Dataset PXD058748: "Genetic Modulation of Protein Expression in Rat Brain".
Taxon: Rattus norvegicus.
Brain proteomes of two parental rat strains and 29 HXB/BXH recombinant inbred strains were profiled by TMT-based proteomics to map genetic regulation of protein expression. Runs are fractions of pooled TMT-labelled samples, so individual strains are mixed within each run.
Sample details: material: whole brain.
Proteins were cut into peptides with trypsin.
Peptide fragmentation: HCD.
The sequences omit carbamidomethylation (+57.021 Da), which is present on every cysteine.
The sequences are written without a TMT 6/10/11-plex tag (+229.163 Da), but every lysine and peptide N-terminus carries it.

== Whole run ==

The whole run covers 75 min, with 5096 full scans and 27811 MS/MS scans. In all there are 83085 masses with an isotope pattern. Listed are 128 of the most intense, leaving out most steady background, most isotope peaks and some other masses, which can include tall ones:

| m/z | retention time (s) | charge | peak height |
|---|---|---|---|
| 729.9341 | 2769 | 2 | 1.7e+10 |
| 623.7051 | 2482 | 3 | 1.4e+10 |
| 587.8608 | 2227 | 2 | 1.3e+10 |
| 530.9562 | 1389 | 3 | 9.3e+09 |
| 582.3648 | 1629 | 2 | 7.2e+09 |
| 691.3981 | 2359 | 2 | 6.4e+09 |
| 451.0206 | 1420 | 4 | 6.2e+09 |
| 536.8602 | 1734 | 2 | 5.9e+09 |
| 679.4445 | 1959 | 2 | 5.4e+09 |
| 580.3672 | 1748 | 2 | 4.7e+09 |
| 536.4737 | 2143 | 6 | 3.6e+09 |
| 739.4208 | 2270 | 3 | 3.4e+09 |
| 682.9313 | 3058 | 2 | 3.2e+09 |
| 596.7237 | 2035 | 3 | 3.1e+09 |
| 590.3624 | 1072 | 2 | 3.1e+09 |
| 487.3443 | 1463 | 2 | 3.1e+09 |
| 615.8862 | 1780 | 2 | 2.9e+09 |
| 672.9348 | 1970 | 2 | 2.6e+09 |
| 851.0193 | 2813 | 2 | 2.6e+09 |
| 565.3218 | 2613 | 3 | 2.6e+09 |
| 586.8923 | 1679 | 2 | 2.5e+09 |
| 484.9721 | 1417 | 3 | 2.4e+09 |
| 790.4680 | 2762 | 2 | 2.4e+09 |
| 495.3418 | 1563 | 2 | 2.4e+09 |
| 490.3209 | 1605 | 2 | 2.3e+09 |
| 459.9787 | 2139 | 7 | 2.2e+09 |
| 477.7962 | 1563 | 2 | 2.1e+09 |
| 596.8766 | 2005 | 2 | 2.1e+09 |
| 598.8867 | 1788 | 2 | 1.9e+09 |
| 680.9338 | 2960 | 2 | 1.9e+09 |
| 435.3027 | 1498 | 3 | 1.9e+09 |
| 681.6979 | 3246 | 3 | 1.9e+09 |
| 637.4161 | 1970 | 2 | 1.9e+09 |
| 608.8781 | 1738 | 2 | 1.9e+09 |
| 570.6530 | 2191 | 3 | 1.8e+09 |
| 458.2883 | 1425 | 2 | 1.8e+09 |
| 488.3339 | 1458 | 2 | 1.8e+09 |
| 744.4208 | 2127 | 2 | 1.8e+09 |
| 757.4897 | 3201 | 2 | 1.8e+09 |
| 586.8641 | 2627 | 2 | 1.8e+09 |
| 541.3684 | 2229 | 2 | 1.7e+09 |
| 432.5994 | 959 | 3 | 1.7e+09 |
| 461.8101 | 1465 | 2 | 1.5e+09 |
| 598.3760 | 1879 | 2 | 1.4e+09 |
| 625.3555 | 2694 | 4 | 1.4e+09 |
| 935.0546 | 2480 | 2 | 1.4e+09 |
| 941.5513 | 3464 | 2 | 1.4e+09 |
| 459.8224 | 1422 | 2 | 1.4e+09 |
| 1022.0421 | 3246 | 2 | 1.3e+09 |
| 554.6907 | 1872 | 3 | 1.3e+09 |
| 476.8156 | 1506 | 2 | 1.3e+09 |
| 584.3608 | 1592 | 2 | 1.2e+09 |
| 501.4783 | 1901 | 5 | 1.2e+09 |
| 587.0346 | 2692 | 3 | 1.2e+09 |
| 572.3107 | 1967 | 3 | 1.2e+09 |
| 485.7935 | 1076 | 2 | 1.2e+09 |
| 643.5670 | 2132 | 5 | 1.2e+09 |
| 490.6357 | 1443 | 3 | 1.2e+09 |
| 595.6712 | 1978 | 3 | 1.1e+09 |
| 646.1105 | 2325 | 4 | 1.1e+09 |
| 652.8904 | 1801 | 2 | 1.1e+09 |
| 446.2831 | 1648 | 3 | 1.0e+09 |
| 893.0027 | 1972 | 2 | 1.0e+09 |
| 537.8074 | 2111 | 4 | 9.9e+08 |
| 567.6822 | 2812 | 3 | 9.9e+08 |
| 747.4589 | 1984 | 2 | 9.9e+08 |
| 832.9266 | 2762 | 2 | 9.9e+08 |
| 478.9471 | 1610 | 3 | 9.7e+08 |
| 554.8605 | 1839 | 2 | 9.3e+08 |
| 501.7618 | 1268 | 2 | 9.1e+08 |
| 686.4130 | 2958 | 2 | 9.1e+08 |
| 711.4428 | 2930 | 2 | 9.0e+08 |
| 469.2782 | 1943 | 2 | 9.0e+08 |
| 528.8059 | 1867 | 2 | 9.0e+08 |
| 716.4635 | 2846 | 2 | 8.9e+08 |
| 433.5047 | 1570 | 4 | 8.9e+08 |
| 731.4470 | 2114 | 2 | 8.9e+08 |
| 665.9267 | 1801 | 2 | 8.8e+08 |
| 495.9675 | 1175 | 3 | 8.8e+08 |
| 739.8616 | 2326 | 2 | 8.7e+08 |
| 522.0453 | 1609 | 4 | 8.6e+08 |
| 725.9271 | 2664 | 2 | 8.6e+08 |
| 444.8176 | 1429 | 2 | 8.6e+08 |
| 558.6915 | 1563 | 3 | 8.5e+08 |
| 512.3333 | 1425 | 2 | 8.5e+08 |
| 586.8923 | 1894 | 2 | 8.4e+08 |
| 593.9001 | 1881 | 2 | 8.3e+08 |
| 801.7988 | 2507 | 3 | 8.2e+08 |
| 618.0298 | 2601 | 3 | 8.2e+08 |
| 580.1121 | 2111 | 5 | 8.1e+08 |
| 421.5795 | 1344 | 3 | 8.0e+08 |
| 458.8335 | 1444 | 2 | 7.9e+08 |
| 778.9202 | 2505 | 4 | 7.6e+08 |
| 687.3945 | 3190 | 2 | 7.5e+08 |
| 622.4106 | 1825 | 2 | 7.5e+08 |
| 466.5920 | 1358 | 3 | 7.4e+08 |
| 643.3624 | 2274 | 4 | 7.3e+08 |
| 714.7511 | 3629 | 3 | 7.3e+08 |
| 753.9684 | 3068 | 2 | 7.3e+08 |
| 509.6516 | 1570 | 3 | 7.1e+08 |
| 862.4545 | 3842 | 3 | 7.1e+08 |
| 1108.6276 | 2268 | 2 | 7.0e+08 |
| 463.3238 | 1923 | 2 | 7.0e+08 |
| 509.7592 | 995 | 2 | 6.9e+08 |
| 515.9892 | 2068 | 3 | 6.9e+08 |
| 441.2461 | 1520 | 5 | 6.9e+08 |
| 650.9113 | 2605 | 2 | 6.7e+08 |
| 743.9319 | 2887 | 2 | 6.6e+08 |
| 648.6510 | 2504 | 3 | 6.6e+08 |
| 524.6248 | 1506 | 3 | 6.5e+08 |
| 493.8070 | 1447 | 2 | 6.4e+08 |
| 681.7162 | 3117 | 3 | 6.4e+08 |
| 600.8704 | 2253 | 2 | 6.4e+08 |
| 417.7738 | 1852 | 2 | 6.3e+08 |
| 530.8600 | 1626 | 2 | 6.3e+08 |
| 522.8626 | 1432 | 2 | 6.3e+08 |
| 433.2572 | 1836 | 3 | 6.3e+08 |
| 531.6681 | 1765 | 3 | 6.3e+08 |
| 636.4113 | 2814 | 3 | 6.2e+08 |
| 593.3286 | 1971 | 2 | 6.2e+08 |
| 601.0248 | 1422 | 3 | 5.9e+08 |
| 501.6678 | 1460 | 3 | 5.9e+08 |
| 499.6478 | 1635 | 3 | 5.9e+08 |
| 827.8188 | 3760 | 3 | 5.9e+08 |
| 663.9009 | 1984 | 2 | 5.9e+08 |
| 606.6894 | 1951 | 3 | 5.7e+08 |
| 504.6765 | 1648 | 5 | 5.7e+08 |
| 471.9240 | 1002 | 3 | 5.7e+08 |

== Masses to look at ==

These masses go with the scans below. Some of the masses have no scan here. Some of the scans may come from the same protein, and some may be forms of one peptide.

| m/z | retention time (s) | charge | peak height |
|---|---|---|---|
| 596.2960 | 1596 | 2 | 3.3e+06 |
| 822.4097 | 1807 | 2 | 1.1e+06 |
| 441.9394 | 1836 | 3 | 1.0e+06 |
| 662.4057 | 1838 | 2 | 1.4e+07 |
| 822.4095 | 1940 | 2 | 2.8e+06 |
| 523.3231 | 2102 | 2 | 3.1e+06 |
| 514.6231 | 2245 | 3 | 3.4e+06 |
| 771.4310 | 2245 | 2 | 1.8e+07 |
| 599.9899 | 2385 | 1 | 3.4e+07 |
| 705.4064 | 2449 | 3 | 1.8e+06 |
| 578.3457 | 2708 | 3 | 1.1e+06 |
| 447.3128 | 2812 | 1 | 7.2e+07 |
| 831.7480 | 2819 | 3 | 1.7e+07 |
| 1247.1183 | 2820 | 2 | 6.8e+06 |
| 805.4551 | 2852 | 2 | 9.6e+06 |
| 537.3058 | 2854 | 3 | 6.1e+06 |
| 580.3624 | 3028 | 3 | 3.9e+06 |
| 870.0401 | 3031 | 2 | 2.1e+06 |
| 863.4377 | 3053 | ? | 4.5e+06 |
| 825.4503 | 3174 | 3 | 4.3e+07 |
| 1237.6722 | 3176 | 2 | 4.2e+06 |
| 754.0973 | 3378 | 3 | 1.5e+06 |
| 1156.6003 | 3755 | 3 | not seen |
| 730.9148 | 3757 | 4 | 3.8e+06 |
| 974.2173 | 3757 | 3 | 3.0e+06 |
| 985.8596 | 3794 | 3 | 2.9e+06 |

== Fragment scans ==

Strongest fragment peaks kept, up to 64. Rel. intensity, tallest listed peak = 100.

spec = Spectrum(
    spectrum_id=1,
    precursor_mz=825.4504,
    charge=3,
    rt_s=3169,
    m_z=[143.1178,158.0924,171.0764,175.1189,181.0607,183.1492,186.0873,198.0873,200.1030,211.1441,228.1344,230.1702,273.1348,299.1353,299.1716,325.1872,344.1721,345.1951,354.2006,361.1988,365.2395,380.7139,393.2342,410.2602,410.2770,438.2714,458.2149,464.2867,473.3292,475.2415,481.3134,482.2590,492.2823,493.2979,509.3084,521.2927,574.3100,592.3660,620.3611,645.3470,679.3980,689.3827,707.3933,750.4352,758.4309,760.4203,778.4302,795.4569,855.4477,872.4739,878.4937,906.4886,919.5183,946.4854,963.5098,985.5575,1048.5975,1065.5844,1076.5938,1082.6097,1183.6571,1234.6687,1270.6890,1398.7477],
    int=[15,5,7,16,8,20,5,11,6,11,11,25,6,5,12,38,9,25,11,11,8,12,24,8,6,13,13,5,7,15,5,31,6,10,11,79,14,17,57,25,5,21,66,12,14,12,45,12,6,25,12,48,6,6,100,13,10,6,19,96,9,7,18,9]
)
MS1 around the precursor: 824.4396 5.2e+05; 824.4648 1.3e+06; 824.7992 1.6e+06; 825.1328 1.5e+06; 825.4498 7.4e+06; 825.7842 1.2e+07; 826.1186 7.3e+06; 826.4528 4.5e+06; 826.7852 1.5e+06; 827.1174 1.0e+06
Matches: {"YQVSAQGIQSTPLNLAVNWR": "99%"}
Annotated peaks: [(175.1189, "y1"), (361.1988, "y2"), (475.2415, "y3"), (574.3100, "y4"), (645.3470, "y5"), (758.4309, "y6"), (872.4739, "y7"), (985.5575, "y8"), (1082.6097, "y9"), (1183.6571, "y10"), (1270.6890, "y11"), (1398.7477, "y12"), (393.2342, "b1"), (521.2927, "b2"), (620.3611, "b3"), (707.3933, "b4"), (778.4302, "b5"), (906.4886, "b6"), (963.5098, "b7"), (1076.5938, "b8"), (158.0924, "y1-NH3"), (344.1721, "y2-NH3"), (458.2149, "y3-NH3"), (855.4477, "y7-NH3"), (1065.5844, "y9-NH3"), (689.3827, "b4-H2O"), (760.4203, "b5-H2O"), (946.4854, "b7-NH3"), (365.2395, "a1"), (493.2979, "a2"), (592.3660, "a3"), (679.3980, "a4"), (750.4352, "a5"), (878.4937, "a6"), (1048.5975, "a8"), (183.1492, "int PL-CO"), (186.0873, "int QG"), (200.1030, "int AQ"), (211.1441, "int PL"), (228.1344, "int QV"), (299.1716, "int QGI"), (325.1872, "int PLN"), (438.2714, "int PLNL"), (509.3084, "int PLNLA"), (230.1702, "intact tag")]

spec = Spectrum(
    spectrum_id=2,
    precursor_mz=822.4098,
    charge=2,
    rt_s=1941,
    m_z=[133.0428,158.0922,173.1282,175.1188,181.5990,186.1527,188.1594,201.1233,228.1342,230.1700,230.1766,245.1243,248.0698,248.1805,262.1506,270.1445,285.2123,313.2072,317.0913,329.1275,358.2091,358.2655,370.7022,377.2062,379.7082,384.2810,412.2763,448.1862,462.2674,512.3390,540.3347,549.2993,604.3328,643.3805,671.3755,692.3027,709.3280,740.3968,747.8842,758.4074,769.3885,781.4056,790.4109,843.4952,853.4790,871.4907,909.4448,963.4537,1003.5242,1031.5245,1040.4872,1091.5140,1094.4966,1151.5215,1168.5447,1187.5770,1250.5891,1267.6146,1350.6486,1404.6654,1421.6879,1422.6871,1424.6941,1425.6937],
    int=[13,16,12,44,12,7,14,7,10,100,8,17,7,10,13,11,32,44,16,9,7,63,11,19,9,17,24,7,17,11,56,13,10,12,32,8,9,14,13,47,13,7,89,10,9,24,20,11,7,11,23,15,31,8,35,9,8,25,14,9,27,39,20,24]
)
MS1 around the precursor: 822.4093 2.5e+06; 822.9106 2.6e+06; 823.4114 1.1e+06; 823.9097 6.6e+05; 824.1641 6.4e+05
Matches: {"M[Oxidation]VQMSICSSLSR": "99%"}
Annotated peaks: [(175.1188, "y1"), (262.1506, "y2"), (462.2674, "y4"), (549.2993, "y5"), (709.3280, "y6"), (909.4448, "y8"), (1040.4872, "y9"), (1168.5447, "y10"), (1267.6146, "y11"), (377.2062, "b1"), (604.3328, "b3"), (158.0922, "y1-NH3"), (245.1243, "y2-NH3"), (358.2091, "y3-NH3"), (692.3027, "y6-NH3"), (1151.5215, "y10-NH3"), (1250.5891, "y11-NH3"), (412.2763, "b2-CH4SO"), (540.3347, "b3-CH4SO"), (671.3755, "b4-CH4SO"), (758.4074, "b5-CH4SO"), (871.4907, "b6-CH4SO"), (1031.5245, "b7-CH4SO"), (790.4109, "prec-CH4SO^2"), (448.1862, "int SICS"), (133.0428, "C(cam) immonium"), (230.1700, "intact tag")]

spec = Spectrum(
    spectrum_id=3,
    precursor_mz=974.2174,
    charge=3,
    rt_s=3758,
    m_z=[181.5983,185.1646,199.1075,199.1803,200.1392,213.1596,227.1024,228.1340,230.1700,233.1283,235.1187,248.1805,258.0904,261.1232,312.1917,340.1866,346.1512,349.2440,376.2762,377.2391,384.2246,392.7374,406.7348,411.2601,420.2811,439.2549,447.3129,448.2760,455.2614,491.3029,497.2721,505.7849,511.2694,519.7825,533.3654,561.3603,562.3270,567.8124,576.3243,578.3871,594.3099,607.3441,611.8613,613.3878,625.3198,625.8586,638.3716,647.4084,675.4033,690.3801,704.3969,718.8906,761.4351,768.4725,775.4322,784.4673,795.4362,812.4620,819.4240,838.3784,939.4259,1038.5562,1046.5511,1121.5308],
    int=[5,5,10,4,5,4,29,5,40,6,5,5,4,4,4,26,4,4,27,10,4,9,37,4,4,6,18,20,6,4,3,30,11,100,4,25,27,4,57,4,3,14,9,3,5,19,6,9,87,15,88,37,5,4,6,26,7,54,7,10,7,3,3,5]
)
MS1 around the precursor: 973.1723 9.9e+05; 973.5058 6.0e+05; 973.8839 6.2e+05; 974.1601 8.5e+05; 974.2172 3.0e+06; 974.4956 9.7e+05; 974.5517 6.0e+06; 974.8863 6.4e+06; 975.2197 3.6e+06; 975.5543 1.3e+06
Matches: {"FALNHPELVEGLVLINIDPCAK": "99%"}
Annotated peaks: [(376.2762, "y1"), (447.3129, "y2"), (607.3441, "y3"), (704.3969, "y4"), (819.4240, "y5"), (1046.5511, "y7"), (377.2391, "b1"), (448.2760, "b2"), (561.3603, "b3"), (675.4033, "b4"), (812.4620, "b5"), (406.7348, "b5^2"), (455.2614, "b6^2"), (1038.5562, "b7"), (519.7825, "b7^2"), (576.3243, "b8^2"), (625.8586, "b9^2"), (690.3801, "b10^2"), (718.8906, "b11^2"), (775.4322, "b12^2"), (795.4362, "b5-NH3"), (511.2694, "b7-NH3^2"), (567.8124, "b8-NH3^2"), (349.2440, "a1"), (420.2811, "a2"), (533.3654, "a3"), (647.4084, "a4"), (784.4673, "a5"), (185.1646, "int LV-CO"), (199.1075, "int PE-CO"), (200.1392, "int LN-CO"), (213.1596, "int LV"), (227.1024, "int PE"), (228.1340, "int LN"), (235.1187, "int HP"), (258.0904, "int PC"), (340.1866, "int PEL"), (439.2549, "int PELV"), (625.3198, "int PELVEG"), (230.1700, "intact tag")]

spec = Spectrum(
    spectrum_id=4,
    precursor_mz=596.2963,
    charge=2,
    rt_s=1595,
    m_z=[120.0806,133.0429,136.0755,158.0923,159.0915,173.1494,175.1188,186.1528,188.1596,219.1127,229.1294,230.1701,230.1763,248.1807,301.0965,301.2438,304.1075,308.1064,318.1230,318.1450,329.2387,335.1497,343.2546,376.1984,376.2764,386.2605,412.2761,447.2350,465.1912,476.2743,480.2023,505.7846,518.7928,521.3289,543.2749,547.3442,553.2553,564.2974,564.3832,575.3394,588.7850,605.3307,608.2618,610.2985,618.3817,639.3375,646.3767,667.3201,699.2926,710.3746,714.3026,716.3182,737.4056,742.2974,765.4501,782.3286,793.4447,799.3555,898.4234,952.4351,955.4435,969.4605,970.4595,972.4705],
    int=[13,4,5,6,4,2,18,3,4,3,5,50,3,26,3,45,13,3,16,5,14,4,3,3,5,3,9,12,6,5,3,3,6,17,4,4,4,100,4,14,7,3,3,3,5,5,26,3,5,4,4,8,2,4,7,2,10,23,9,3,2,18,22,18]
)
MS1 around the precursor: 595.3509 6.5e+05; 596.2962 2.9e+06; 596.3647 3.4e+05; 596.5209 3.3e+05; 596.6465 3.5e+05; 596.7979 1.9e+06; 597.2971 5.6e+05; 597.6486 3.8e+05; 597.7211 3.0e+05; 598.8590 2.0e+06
Matches: {"VM[Oxidation]YAFCR": "99%"}
Annotated peaks: [(175.1188, "y1"), (335.1497, "y2"), (553.2553, "y4"), (716.3182, "y5"), (329.2387, "b1"), (476.2743, "b2"), (639.3375, "b3"), (710.3746, "b4"), (158.0923, "y1-NH3"), (318.1230, "y2-NH3"), (465.1912, "y3-NH3"), (699.2926, "y5-NH3"), (799.3555, "y6-CH4SO"), (412.2761, "b2-CH4SO"), (575.3394, "b3-CH4SO"), (646.3767, "b4-CH4SO"), (793.4447, "b5-CH4SO"), (301.2438, "a1"), (564.2974, "prec-CH4SO^2"), (120.0806, "F immonium"), (133.0429, "C(cam) immonium"), (136.0755, "Y immonium"), (230.1701, "intact tag")]

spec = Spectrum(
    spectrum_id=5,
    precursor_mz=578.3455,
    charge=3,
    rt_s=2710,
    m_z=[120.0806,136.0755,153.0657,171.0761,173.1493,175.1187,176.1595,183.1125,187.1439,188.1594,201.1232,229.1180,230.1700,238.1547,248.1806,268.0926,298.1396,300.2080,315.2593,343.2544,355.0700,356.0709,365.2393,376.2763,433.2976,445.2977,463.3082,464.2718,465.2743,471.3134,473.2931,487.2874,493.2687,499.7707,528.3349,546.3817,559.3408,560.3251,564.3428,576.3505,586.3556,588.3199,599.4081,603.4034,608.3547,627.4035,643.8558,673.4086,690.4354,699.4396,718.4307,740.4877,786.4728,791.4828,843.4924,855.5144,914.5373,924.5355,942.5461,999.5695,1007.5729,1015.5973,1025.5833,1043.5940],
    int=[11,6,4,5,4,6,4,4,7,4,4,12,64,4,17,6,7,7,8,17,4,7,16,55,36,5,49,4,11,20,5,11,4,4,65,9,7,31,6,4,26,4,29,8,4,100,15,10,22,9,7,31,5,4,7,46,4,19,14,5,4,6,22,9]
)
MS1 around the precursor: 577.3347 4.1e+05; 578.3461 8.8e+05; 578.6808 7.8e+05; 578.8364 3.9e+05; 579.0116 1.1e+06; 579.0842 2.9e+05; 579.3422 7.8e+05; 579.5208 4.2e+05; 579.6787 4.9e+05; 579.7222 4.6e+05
Matches: {"LQGVLDSTLNSK": "99%"}
Annotated peaks: [(376.2763, "y1"), (463.3082, "y2"), (690.4354, "y4"), (791.4828, "y5"), (343.2544, "b1"), (471.3134, "b2"), (528.3349, "b3"), (627.4035, "b4"), (740.4877, "b5"), (855.5144, "b6"), (942.5461, "b7"), (1043.5940, "b8"), (445.2977, "y2-H2O"), (559.3408, "y3-H2O"), (560.3251, "y3-NH3"), (673.4086, "y4-NH3"), (924.5355, "b7-H2O"), (1025.5833, "b8-H2O"), (315.2593, "a1"), (599.4081, "a4"), (1015.5973, "a8"), (201.1232, "int LD-CO"), (229.1180, "int LD"), (230.1700, "intact tag")]

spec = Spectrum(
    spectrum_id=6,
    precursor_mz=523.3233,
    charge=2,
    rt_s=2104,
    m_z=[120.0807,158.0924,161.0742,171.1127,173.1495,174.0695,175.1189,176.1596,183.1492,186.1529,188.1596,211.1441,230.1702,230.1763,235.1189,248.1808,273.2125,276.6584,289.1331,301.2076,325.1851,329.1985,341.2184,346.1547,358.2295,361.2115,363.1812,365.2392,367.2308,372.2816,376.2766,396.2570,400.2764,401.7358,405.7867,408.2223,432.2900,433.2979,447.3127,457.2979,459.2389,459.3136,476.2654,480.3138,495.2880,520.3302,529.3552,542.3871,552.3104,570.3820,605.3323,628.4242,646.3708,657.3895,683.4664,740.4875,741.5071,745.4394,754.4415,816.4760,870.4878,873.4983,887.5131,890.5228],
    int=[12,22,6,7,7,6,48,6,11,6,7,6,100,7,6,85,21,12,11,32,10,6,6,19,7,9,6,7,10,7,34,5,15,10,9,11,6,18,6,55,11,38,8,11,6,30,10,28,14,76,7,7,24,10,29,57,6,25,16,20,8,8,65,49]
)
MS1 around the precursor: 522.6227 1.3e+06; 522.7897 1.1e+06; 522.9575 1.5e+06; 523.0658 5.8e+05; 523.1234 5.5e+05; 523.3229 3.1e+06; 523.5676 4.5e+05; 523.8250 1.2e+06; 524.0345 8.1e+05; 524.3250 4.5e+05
Matches: {"AVGLLGMR": "99%"}
Annotated peaks: [(175.1189, "y1"), (363.1812, "y3"), (476.2654, "y4"), (646.3708, "y6"), (745.4394, "y7"), (301.2076, "b1"), (400.2764, "b2"), (457.2979, "b3"), (570.3820, "b4"), (683.4664, "b5"), (740.4875, "b6"), (158.0924, "y1-NH3"), (289.1331, "y2-NH3"), (346.1547, "y3-NH3"), (459.2389, "y4-NH3"), (273.2125, "a1"), (372.2816, "a2"), (542.3871, "a4"), (341.2184, "int GLLG"), (230.1702, "intact tag")]

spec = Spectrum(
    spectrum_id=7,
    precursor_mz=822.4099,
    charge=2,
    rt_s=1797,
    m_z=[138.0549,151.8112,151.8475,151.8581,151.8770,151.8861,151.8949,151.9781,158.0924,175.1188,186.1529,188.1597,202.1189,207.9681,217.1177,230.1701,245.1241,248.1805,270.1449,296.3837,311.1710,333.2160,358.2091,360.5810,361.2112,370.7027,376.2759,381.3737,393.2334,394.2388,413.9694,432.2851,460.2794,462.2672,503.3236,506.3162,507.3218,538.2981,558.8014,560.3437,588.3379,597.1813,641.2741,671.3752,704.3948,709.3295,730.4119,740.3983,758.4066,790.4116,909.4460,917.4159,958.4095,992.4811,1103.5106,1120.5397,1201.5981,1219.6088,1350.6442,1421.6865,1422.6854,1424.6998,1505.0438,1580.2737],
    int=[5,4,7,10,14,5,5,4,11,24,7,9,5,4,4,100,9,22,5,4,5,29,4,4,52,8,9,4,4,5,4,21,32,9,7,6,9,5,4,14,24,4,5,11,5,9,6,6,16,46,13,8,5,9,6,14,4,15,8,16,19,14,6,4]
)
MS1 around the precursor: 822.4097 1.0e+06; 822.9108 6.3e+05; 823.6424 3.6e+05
Same precursor as scan 2, but 2 min earlier. A modification may sit on another residue here, which would move the fragments between the two sites. Shared peaks include scan 2's y1, y4, y6 and y8.
Matches: {"MVQM[Oxidation]SICSSLSR": "99%"}
Annotated peaks: [(175.1188, "y1"), (462.2672, "y4"), (709.3295, "y6"), (909.4460, "y8"), (361.2112, "b1"), (460.2794, "b2"), (588.3379, "b3"), (158.0924, "y1-NH3"), (245.1241, "y2-NH3"), (358.2091, "y3-NH3"), (992.4811, "y9-CH4SO"), (1120.5397, "y10-CH4SO"), (1219.6088, "y11-CH4SO"), (671.3752, "b4-CH4SO"), (758.4066, "b5-CH4SO"), (333.2160, "a1"), (432.2851, "a2"), (560.3437, "a3"), (790.4116, "prec-CH4SO^2"), (230.1701, "intact tag")]

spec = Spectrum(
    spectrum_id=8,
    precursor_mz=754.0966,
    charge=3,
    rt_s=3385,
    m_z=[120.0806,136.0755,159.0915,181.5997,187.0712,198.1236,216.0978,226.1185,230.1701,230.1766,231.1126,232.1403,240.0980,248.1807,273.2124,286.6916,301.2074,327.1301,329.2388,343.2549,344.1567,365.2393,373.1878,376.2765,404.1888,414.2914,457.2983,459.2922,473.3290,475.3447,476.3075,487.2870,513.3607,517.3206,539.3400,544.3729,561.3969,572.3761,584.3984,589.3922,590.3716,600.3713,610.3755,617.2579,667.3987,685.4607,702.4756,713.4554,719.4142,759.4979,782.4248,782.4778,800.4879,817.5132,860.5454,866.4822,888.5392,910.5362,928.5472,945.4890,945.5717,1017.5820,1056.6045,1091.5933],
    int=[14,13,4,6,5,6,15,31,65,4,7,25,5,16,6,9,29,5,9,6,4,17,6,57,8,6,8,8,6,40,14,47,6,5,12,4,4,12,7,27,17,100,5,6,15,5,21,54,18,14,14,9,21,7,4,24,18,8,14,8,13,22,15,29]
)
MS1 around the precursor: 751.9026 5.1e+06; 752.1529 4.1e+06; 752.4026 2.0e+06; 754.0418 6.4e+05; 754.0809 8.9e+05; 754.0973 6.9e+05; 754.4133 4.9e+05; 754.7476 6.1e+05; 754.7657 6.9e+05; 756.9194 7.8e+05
Matches: {"AWLISQQIPQFEDVK": "99%"}
Annotated peaks: [(376.2765, "y1"), (475.3447, "y2"), (590.3716, "y3"), (719.4142, "y4"), (866.4822, "y5"), (1091.5933, "y7"), (301.2074, "b1"), (487.2870, "b2"), (600.3713, "b3"), (713.4554, "b4"), (800.4879, "b5"), (928.5472, "b6"), (1056.6045, "b7"), (782.4778, "b5-H2O"), (910.5362, "b6-H2O"), (273.2124, "a1"), (459.2922, "a2"), (572.3761, "a3"), (685.4607, "a4"), (198.1236, "int PQ-CO"), (216.0978, "int SQ"), (226.1185, "int PQ"), (344.1567, "int SQQ"), (373.1878, "int PQF"), (617.2579, "int PQFED"), (120.0806, "F immonium"), (159.0915, "W immonium"), (230.1701, "intact tag")]

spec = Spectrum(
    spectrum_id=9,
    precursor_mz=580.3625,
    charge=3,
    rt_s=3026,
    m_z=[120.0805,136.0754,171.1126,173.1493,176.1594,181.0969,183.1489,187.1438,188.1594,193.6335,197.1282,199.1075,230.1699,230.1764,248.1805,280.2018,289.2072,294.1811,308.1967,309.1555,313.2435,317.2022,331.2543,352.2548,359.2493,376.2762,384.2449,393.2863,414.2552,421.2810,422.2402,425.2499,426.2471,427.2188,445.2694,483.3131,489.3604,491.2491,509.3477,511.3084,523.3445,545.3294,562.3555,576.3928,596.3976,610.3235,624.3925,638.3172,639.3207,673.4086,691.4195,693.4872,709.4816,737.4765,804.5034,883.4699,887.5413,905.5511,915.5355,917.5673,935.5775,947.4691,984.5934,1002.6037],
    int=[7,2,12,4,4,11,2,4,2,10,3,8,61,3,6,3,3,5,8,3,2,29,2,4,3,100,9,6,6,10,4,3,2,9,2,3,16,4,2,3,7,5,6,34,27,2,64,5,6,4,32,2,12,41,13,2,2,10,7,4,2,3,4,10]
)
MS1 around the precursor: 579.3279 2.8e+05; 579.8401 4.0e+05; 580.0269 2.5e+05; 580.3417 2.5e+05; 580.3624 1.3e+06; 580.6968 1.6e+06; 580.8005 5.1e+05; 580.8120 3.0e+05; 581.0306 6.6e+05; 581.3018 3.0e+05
Matches: {"SPPILPTLDSLK": "99%"}
Annotated peaks: [(376.2762, "y1"), (489.3604, "y2"), (576.3928, "y3"), (691.4195, "y4"), (804.5034, "y5"), (905.5511, "y6"), (1002.6037, "y7"), (317.2022, "b1"), (414.2552, "b2"), (511.3084, "b3"), (624.3925, "b4"), (737.4765, "b5"), (935.5775, "b7"), (359.2493, "y1-NH3"), (673.4086, "y4-H2O"), (887.5413, "y6-H2O"), (984.5934, "y7-H2O"), (917.5673, "b7-H2O"), (289.2072, "a1"), (483.3131, "a3"), (596.3976, "a4"), (709.4816, "a5"), (171.1126, "int PT-CO"), (181.0969, "int PT-H2O"), (199.1075, "int PT"), (308.1967, "int PPI"), (421.2810, "int PPIL"), (427.2188, "int PTLD"), (230.1699, "intact tag")]

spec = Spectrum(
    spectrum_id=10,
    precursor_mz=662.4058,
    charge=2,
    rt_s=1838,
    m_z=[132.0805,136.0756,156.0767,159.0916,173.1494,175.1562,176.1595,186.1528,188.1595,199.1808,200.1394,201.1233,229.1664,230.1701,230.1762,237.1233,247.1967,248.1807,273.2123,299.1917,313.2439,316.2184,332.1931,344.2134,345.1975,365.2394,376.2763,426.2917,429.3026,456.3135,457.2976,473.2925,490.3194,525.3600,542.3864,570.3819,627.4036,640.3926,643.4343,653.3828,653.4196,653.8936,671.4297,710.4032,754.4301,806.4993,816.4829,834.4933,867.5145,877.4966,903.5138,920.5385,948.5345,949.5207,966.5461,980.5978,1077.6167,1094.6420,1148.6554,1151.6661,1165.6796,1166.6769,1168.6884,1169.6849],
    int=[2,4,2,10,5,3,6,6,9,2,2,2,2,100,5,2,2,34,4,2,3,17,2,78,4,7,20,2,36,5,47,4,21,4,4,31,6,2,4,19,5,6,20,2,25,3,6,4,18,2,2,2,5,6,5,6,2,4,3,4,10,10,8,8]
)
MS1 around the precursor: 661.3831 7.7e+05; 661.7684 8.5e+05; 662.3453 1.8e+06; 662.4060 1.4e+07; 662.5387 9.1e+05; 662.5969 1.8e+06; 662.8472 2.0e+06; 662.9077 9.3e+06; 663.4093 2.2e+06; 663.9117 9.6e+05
Matches: {"NILTYNK": "99%"}
Annotated peaks: [(376.2763, "y1"), (490.3194, "y2"), (653.3828, "y3"), (754.4301, "y4"), (867.5145, "y5"), (980.5978, "y6"), (344.2134, "b1"), (457.2976, "b2"), (570.3819, "b3"), (671.4297, "b4"), (834.4933, "b5"), (948.5345, "b6"), (473.2925, "y2-NH3"), (653.4196, "b4-H2O"), (816.4829, "b5-H2O"), (316.2184, "a1"), (429.3026, "a2"), (542.3864, "a3"), (643.4343, "a4"), (806.4993, "a5"), (920.5385, "a6"), (653.8936, "prec-NH3^2"), (136.0756, "Y immonium"), (230.1701, "intact tag")]

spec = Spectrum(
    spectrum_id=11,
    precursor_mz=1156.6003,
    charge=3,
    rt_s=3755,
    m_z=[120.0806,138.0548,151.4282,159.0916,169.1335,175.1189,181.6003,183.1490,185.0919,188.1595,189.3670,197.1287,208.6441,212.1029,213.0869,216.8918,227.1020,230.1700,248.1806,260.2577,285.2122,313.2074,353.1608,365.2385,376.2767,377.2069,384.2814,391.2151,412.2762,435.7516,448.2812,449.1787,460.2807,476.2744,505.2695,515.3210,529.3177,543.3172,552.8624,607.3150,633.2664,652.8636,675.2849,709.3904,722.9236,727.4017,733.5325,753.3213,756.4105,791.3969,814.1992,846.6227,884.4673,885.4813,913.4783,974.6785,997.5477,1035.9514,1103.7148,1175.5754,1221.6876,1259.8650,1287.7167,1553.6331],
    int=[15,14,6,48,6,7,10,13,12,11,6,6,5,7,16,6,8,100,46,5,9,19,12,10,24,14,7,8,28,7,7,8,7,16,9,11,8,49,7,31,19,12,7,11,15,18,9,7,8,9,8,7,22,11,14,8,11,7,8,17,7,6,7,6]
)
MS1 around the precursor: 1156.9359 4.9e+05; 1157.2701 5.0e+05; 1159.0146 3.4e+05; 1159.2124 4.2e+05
Matches: {"M[Oxidation]VMPSWFDLMGLSPDAPEDEAGIKK": "90%"}
Annotated peaks: [(376.2767, "y1"), (733.5325, "y2"), (846.6227, "y3"), (974.6785, "y5"), (1103.7148, "y6"), (722.9236, "y9^2"), (377.2069, "b1"), (476.2744, "b2"), (607.3150, "b3"), (791.3969, "b5"), (412.2762, "b2-CH4SO"), (543.3172, "b3-CH4SO"), (727.4017, "b5-CH4SO"), (913.4783, "b6-CH4SO"), (1175.5754, "b8-CH4SO"), (448.2812, "a2"), (449.1787, "int WFD"), (633.2664, "int PSWFD"), (120.0806, "F immonium"), (159.0916, "W immonium"), (230.1700, "intact tag")]

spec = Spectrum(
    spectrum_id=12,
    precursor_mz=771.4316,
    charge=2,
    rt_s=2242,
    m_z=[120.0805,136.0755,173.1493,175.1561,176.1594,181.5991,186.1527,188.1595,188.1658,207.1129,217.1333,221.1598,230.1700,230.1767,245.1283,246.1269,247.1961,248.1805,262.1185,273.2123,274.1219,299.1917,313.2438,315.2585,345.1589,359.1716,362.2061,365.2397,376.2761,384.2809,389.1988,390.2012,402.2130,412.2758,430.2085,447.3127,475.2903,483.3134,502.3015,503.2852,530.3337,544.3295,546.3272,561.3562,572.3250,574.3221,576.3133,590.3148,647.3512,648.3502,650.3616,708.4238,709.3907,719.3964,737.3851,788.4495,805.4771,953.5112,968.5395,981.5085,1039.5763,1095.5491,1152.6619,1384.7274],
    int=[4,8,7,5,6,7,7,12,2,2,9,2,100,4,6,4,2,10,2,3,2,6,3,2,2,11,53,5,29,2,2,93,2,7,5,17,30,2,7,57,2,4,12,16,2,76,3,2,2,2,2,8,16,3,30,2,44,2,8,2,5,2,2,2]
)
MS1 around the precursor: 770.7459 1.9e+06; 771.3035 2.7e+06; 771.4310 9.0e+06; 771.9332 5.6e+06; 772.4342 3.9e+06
Matches: {"CIAYPFNAK": "99%"}
Annotated peaks: [(376.2761, "y1"), (447.3127, "y2"), (561.3562, "y3"), (708.4238, "y4"), (805.4771, "y5"), (968.5395, "y6"), (1039.5763, "y7"), (1152.6619, "y8"), (390.2012, "b1"), (503.2852, "b2"), (574.3221, "b3"), (737.3851, "b4"), (981.5085, "b6"), (1095.5491, "b7"), (544.3295, "y3-NH3"), (788.4495, "y5-NH3"), (362.2061, "a1"), (475.2903, "a2"), (546.3272, "a3"), (709.3907, "a4"), (953.5112, "a6"), (217.1333, "int PF-CO"), (245.1283, "int PF"), (262.1185, "int FN"), (359.1716, "int PFN"), (430.2085, "int PFNA"), (120.0805, "F immonium"), (136.0755, "Y immonium"), (230.1700, "intact tag")]

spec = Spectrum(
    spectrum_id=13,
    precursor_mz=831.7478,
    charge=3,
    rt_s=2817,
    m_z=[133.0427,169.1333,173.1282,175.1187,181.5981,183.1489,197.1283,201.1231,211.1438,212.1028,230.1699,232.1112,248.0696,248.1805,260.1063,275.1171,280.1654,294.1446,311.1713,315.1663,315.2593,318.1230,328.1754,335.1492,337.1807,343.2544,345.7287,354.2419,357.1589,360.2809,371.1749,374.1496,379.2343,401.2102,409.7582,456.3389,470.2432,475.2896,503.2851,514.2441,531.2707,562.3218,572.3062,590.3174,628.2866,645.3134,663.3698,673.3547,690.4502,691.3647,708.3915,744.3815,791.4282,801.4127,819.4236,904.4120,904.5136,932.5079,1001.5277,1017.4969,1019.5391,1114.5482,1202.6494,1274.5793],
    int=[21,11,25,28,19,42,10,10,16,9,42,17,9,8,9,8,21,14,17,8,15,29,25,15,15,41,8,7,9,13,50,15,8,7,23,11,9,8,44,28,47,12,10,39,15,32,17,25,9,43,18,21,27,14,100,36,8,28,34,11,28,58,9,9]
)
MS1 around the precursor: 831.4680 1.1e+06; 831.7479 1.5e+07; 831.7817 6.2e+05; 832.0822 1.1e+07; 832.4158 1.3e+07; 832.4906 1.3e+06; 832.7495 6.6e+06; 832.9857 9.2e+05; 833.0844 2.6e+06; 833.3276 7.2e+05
Matches: {"LCSTQLSLSCPLCVNPVCR": "99%"}
Annotated peaks: [(175.1187, "y1"), (335.1492, "y2"), (531.2707, "y4"), (645.3134, "y5"), (744.3815, "y6"), (904.4120, "y7"), (1017.4969, "y8"), (1114.5482, "y9"), (1274.5793, "y10"), (343.2544, "b1"), (503.2851, "b2"), (590.3174, "b3"), (691.3647, "b4"), (819.4236, "b5"), (932.5079, "b6"), (1019.5391, "b7"), (318.1230, "y2-NH3"), (514.2441, "y4-NH3"), (628.2866, "y5-NH3"), (572.3062, "b3-H2O"), (673.3547, "b4-H2O"), (801.4127, "b5-H2O"), (1001.5277, "b7-H2O"), (315.2593, "a1"), (475.2896, "a2"), (562.3218, "a3"), (663.3698, "a4"), (791.4282, "a5"), (904.5136, "a6"), (169.1333, "int PV-CO"), (173.1282, "int LS-CO"), (183.1489, "int PL-CO"), (197.1283, "int PV"), (201.1231, "int LS"), (211.1438, "int PL"), (212.1028, "int NP"), (232.1112, "int CV-CO"), (248.0696, "int CS"), (260.1063, "int CV"), (311.1713, "int VNP"), (357.1589, "int PVC"), (371.1749, "int CPL"), (374.1496, "int CVN"), (470.2432, "int PLCV"), (133.0427, "C(cam) immonium"), (230.1699, "intact tag")]

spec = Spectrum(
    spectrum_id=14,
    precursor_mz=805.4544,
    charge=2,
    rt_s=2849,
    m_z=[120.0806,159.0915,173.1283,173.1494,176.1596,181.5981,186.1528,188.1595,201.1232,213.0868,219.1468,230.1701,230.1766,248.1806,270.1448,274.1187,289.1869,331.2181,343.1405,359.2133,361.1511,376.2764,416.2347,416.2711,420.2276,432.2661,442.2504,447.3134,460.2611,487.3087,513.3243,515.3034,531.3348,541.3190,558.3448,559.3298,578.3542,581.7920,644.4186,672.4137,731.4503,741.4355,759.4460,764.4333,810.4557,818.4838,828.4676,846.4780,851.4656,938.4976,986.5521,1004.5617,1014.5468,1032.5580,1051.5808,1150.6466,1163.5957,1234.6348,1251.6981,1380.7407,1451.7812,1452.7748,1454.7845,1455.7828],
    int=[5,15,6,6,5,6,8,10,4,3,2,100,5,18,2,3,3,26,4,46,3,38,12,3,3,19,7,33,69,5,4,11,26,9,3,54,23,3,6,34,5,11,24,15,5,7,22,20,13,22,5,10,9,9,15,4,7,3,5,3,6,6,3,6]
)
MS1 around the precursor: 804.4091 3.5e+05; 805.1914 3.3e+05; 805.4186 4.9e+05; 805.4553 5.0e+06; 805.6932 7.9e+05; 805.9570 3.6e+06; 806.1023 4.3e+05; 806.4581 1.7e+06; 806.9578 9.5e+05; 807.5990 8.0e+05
Matches: {"ETVLSSWMAK": "99%"}
Annotated peaks: [(376.2764, "y1"), (447.3134, "y2"), (578.3542, "y3"), (764.4333, "y4"), (851.4656, "y5"), (938.4976, "y6"), (1051.5808, "y7"), (1150.6466, "y8"), (1251.6981, "y9"), (359.2133, "b1"), (460.2611, "b2"), (559.3298, "b3"), (672.4137, "b4"), (759.4460, "b5"), (846.4780, "b6"), (1032.5580, "b7"), (1163.5957, "b8"), (1234.6348, "b9"), (442.2504, "b2-H2O"), (541.3190, "b3-H2O"), (741.4355, "b5-H2O"), (828.4676, "b6-H2O"), (1014.5468, "b7-H2O"), (331.2181, "a1"), (432.2661, "a2"), (531.3348, "a3"), (644.4186, "a4"), (731.4503, "a5"), (818.4838, "a6"), (1004.5617, "a7"), (173.1283, "int TV-CO"), (201.1232, "int TV"), (274.1187, "int SW"), (343.1405, "int SSW-H2O"), (361.1511, "int SSW"), (159.0915, "W immonium"), (230.1701, "intact tag")]

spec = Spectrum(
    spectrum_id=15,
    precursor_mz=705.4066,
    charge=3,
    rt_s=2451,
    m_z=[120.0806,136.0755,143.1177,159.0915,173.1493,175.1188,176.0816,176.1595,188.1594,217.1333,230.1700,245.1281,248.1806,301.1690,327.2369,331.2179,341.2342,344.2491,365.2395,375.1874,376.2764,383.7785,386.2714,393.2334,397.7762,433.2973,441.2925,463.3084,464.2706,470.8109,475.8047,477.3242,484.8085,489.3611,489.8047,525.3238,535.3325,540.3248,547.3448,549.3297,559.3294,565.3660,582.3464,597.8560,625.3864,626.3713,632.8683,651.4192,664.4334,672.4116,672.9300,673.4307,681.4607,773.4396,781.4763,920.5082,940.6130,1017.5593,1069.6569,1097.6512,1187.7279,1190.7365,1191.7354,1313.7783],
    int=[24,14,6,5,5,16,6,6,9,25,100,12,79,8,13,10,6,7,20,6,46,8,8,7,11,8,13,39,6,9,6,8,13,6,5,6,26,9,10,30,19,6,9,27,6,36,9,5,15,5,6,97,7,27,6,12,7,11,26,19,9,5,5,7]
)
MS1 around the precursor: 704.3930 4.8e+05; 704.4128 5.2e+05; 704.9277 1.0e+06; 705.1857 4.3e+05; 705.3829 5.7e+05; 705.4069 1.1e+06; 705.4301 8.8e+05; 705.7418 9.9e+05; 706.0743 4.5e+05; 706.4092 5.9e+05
Matches: {"RPVVISSEPFFYSK": "99%"}
Annotated peaks: [(376.2764, "y1"), (463.3084, "y2"), (626.3713, "y3"), (773.4396, "y4"), (920.5082, "y5"), (1017.5593, "y6"), (386.2714, "b1"), (681.4607, "b4"), (341.2342, "b4^2"), (397.7762, "b5^2"), (441.2925, "b6^2"), (484.8085, "b7^2"), (1097.6512, "b8"), (549.3297, "b8^2"), (597.8560, "b9^2"), (565.3660, "b3-NH3"), (664.4334, "b4-NH3"), (475.8047, "b7-H2O^2"), (540.3248, "b8-H2O^2"), (1069.6569, "a8"), (120.0806, "F immonium"), (136.0755, "Y immonium"), (230.1700, "intact tag")]

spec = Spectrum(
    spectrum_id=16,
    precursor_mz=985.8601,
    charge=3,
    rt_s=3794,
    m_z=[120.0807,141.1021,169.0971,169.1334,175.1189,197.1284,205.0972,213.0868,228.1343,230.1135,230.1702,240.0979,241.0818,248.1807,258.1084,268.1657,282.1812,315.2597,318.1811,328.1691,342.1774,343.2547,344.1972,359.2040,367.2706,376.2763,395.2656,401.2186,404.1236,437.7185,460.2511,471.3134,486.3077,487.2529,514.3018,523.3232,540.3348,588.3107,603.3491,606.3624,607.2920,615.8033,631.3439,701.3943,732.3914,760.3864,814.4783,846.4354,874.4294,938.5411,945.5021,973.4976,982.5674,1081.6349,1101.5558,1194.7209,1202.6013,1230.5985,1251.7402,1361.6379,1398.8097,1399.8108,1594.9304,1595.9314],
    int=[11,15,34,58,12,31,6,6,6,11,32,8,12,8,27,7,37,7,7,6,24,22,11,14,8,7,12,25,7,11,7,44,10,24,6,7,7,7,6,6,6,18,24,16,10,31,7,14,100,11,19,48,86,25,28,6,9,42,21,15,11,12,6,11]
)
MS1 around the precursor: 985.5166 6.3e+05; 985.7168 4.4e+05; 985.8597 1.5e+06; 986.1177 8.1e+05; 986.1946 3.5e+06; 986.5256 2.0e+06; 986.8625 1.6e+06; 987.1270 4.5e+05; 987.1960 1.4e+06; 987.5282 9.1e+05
Matches: {"LQCENVQEMPVFGIVPAIIQTPSR": "99%"}
Annotated peaks: [(175.1189, "y1"), (359.2040, "y3"), (460.2511, "y4"), (588.3107, "y5"), (701.3943, "y6"), (814.4783, "y7"), (982.5674, "y9"), (1081.6349, "y10"), (1194.7209, "y11"), (1251.7402, "y12"), (1398.8097, "y13"), (1594.9304, "y15"), (343.2547, "b1"), (471.3134, "b2"), (631.3439, "b3"), (760.3864, "b4"), (874.4294, "b5"), (973.4976, "b6"), (1101.5558, "b7"), (1230.5985, "b8"), (1361.6379, "b9"), (342.1774, "y3-NH3"), (315.2597, "a1"), (603.3491, "a3"), (732.3914, "a4"), (846.4354, "a5"), (945.5021, "a6"), (1202.6013, "a8"), (141.1021, "int PA-CO"), (169.0971, "int PA"), (169.1334, "int PV-CO"), (197.1284, "int PV"), (205.0972, "int FG"), (228.1343, "int VQ"), (230.1135, "int QT"), (240.0979, "int QE-H2O"), (258.1084, "int QE"), (268.1657, "int VPA"), (282.1812, "int PAI"), (318.1811, "int FGI"), (328.1691, "int MPV"), (344.1972, "int PVF"), (395.2656, "int PAII"), (401.2186, "int PVFG"), (404.1236, "int CEN"), (514.3018, "int PVFGI"), (523.3232, "int PAIIQ"), (120.0807, "F immonium"), (230.1702, "intact tag"), (1399.8108, "y13 isotope"), (1595.9314, "y15 isotope")]

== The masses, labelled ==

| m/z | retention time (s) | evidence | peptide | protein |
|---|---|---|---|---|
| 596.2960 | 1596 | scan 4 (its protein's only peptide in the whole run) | VM[Oxidation]YAFCR | Dbnl (rests on one peptide) |
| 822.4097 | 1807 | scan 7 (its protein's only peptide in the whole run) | MVQM[Oxidation]SICSSLSR | Bpnt1 (rests on one peptide) |
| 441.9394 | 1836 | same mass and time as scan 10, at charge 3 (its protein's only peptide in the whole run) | NILTYNK | Aida (rests on one peptide) |
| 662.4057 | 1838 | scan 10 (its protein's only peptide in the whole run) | NILTYNK | Aida (rests on one peptide) |
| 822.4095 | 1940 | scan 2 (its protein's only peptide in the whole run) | M[Oxidation]VQMSICSSLSR | Bpnt1 (rests on one peptide) |
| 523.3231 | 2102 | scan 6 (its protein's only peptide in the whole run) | AVGLLGMR | Iqsec3 (rests on one peptide) |
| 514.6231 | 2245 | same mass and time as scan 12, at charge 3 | CIAYPFNAK | Cadps |
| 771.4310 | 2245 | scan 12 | CIAYPFNAK | Cadps |
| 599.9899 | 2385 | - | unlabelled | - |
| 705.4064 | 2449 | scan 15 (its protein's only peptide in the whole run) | RPVVISSEPFFYSK | Nbr1 (rests on one peptide) |
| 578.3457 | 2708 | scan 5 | LQGVLDSTLNSK | Cadps |
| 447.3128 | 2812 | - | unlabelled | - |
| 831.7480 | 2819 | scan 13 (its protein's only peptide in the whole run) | LCSTQLSLSCPLCVNPVCR | Fech (rests on one peptide) |
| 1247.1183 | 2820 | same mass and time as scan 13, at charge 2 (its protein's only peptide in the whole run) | LCSTQLSLSCPLCVNPVCR | Fech (rests on one peptide) |
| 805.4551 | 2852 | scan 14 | ETVLSSWMAK | Cadps |
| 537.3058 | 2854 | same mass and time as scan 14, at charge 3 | ETVLSSWMAK | Cadps |
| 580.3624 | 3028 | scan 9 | SPPILPTLDSLK | Mtpap |
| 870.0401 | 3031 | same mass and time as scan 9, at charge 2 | SPPILPTLDSLK | Mtpap |
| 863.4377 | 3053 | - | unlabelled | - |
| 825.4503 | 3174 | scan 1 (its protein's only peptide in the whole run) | YQVSAQGIQSTPLNLAVNWR | Sgip1 (rests on one peptide) |
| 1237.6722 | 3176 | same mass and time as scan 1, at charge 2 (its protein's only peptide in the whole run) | YQVSAQGIQSTPLNLAVNWR | Sgip1 (rests on one peptide) |
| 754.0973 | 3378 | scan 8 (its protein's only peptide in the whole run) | AWLISQQIPQFEDVK | Mau2 (rests on one peptide) |
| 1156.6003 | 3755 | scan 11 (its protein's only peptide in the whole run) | M[Oxidation]VMPSWFDLMGLSPDAPEDEAGIKK | Lypla2 (rests on one peptide) |
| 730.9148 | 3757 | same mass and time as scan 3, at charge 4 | FALNHPELVEGLVLINIDPCAK | Ndrg3 |
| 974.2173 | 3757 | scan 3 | FALNHPELVEGLVLINIDPCAK | Ndrg3 |
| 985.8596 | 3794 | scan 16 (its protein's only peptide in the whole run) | LQCENVQEMPVFGIVPAIIQTPSR | Adam9 (rests on one peptide) |

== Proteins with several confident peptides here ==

- Scans 5, 12 and 14: 3 peptides of Calcium-dependent secretion activator 1 (Cadps, Q62717). These scans cover residues 126-134, 229-238 and 1238-1249 of its 1289 residues.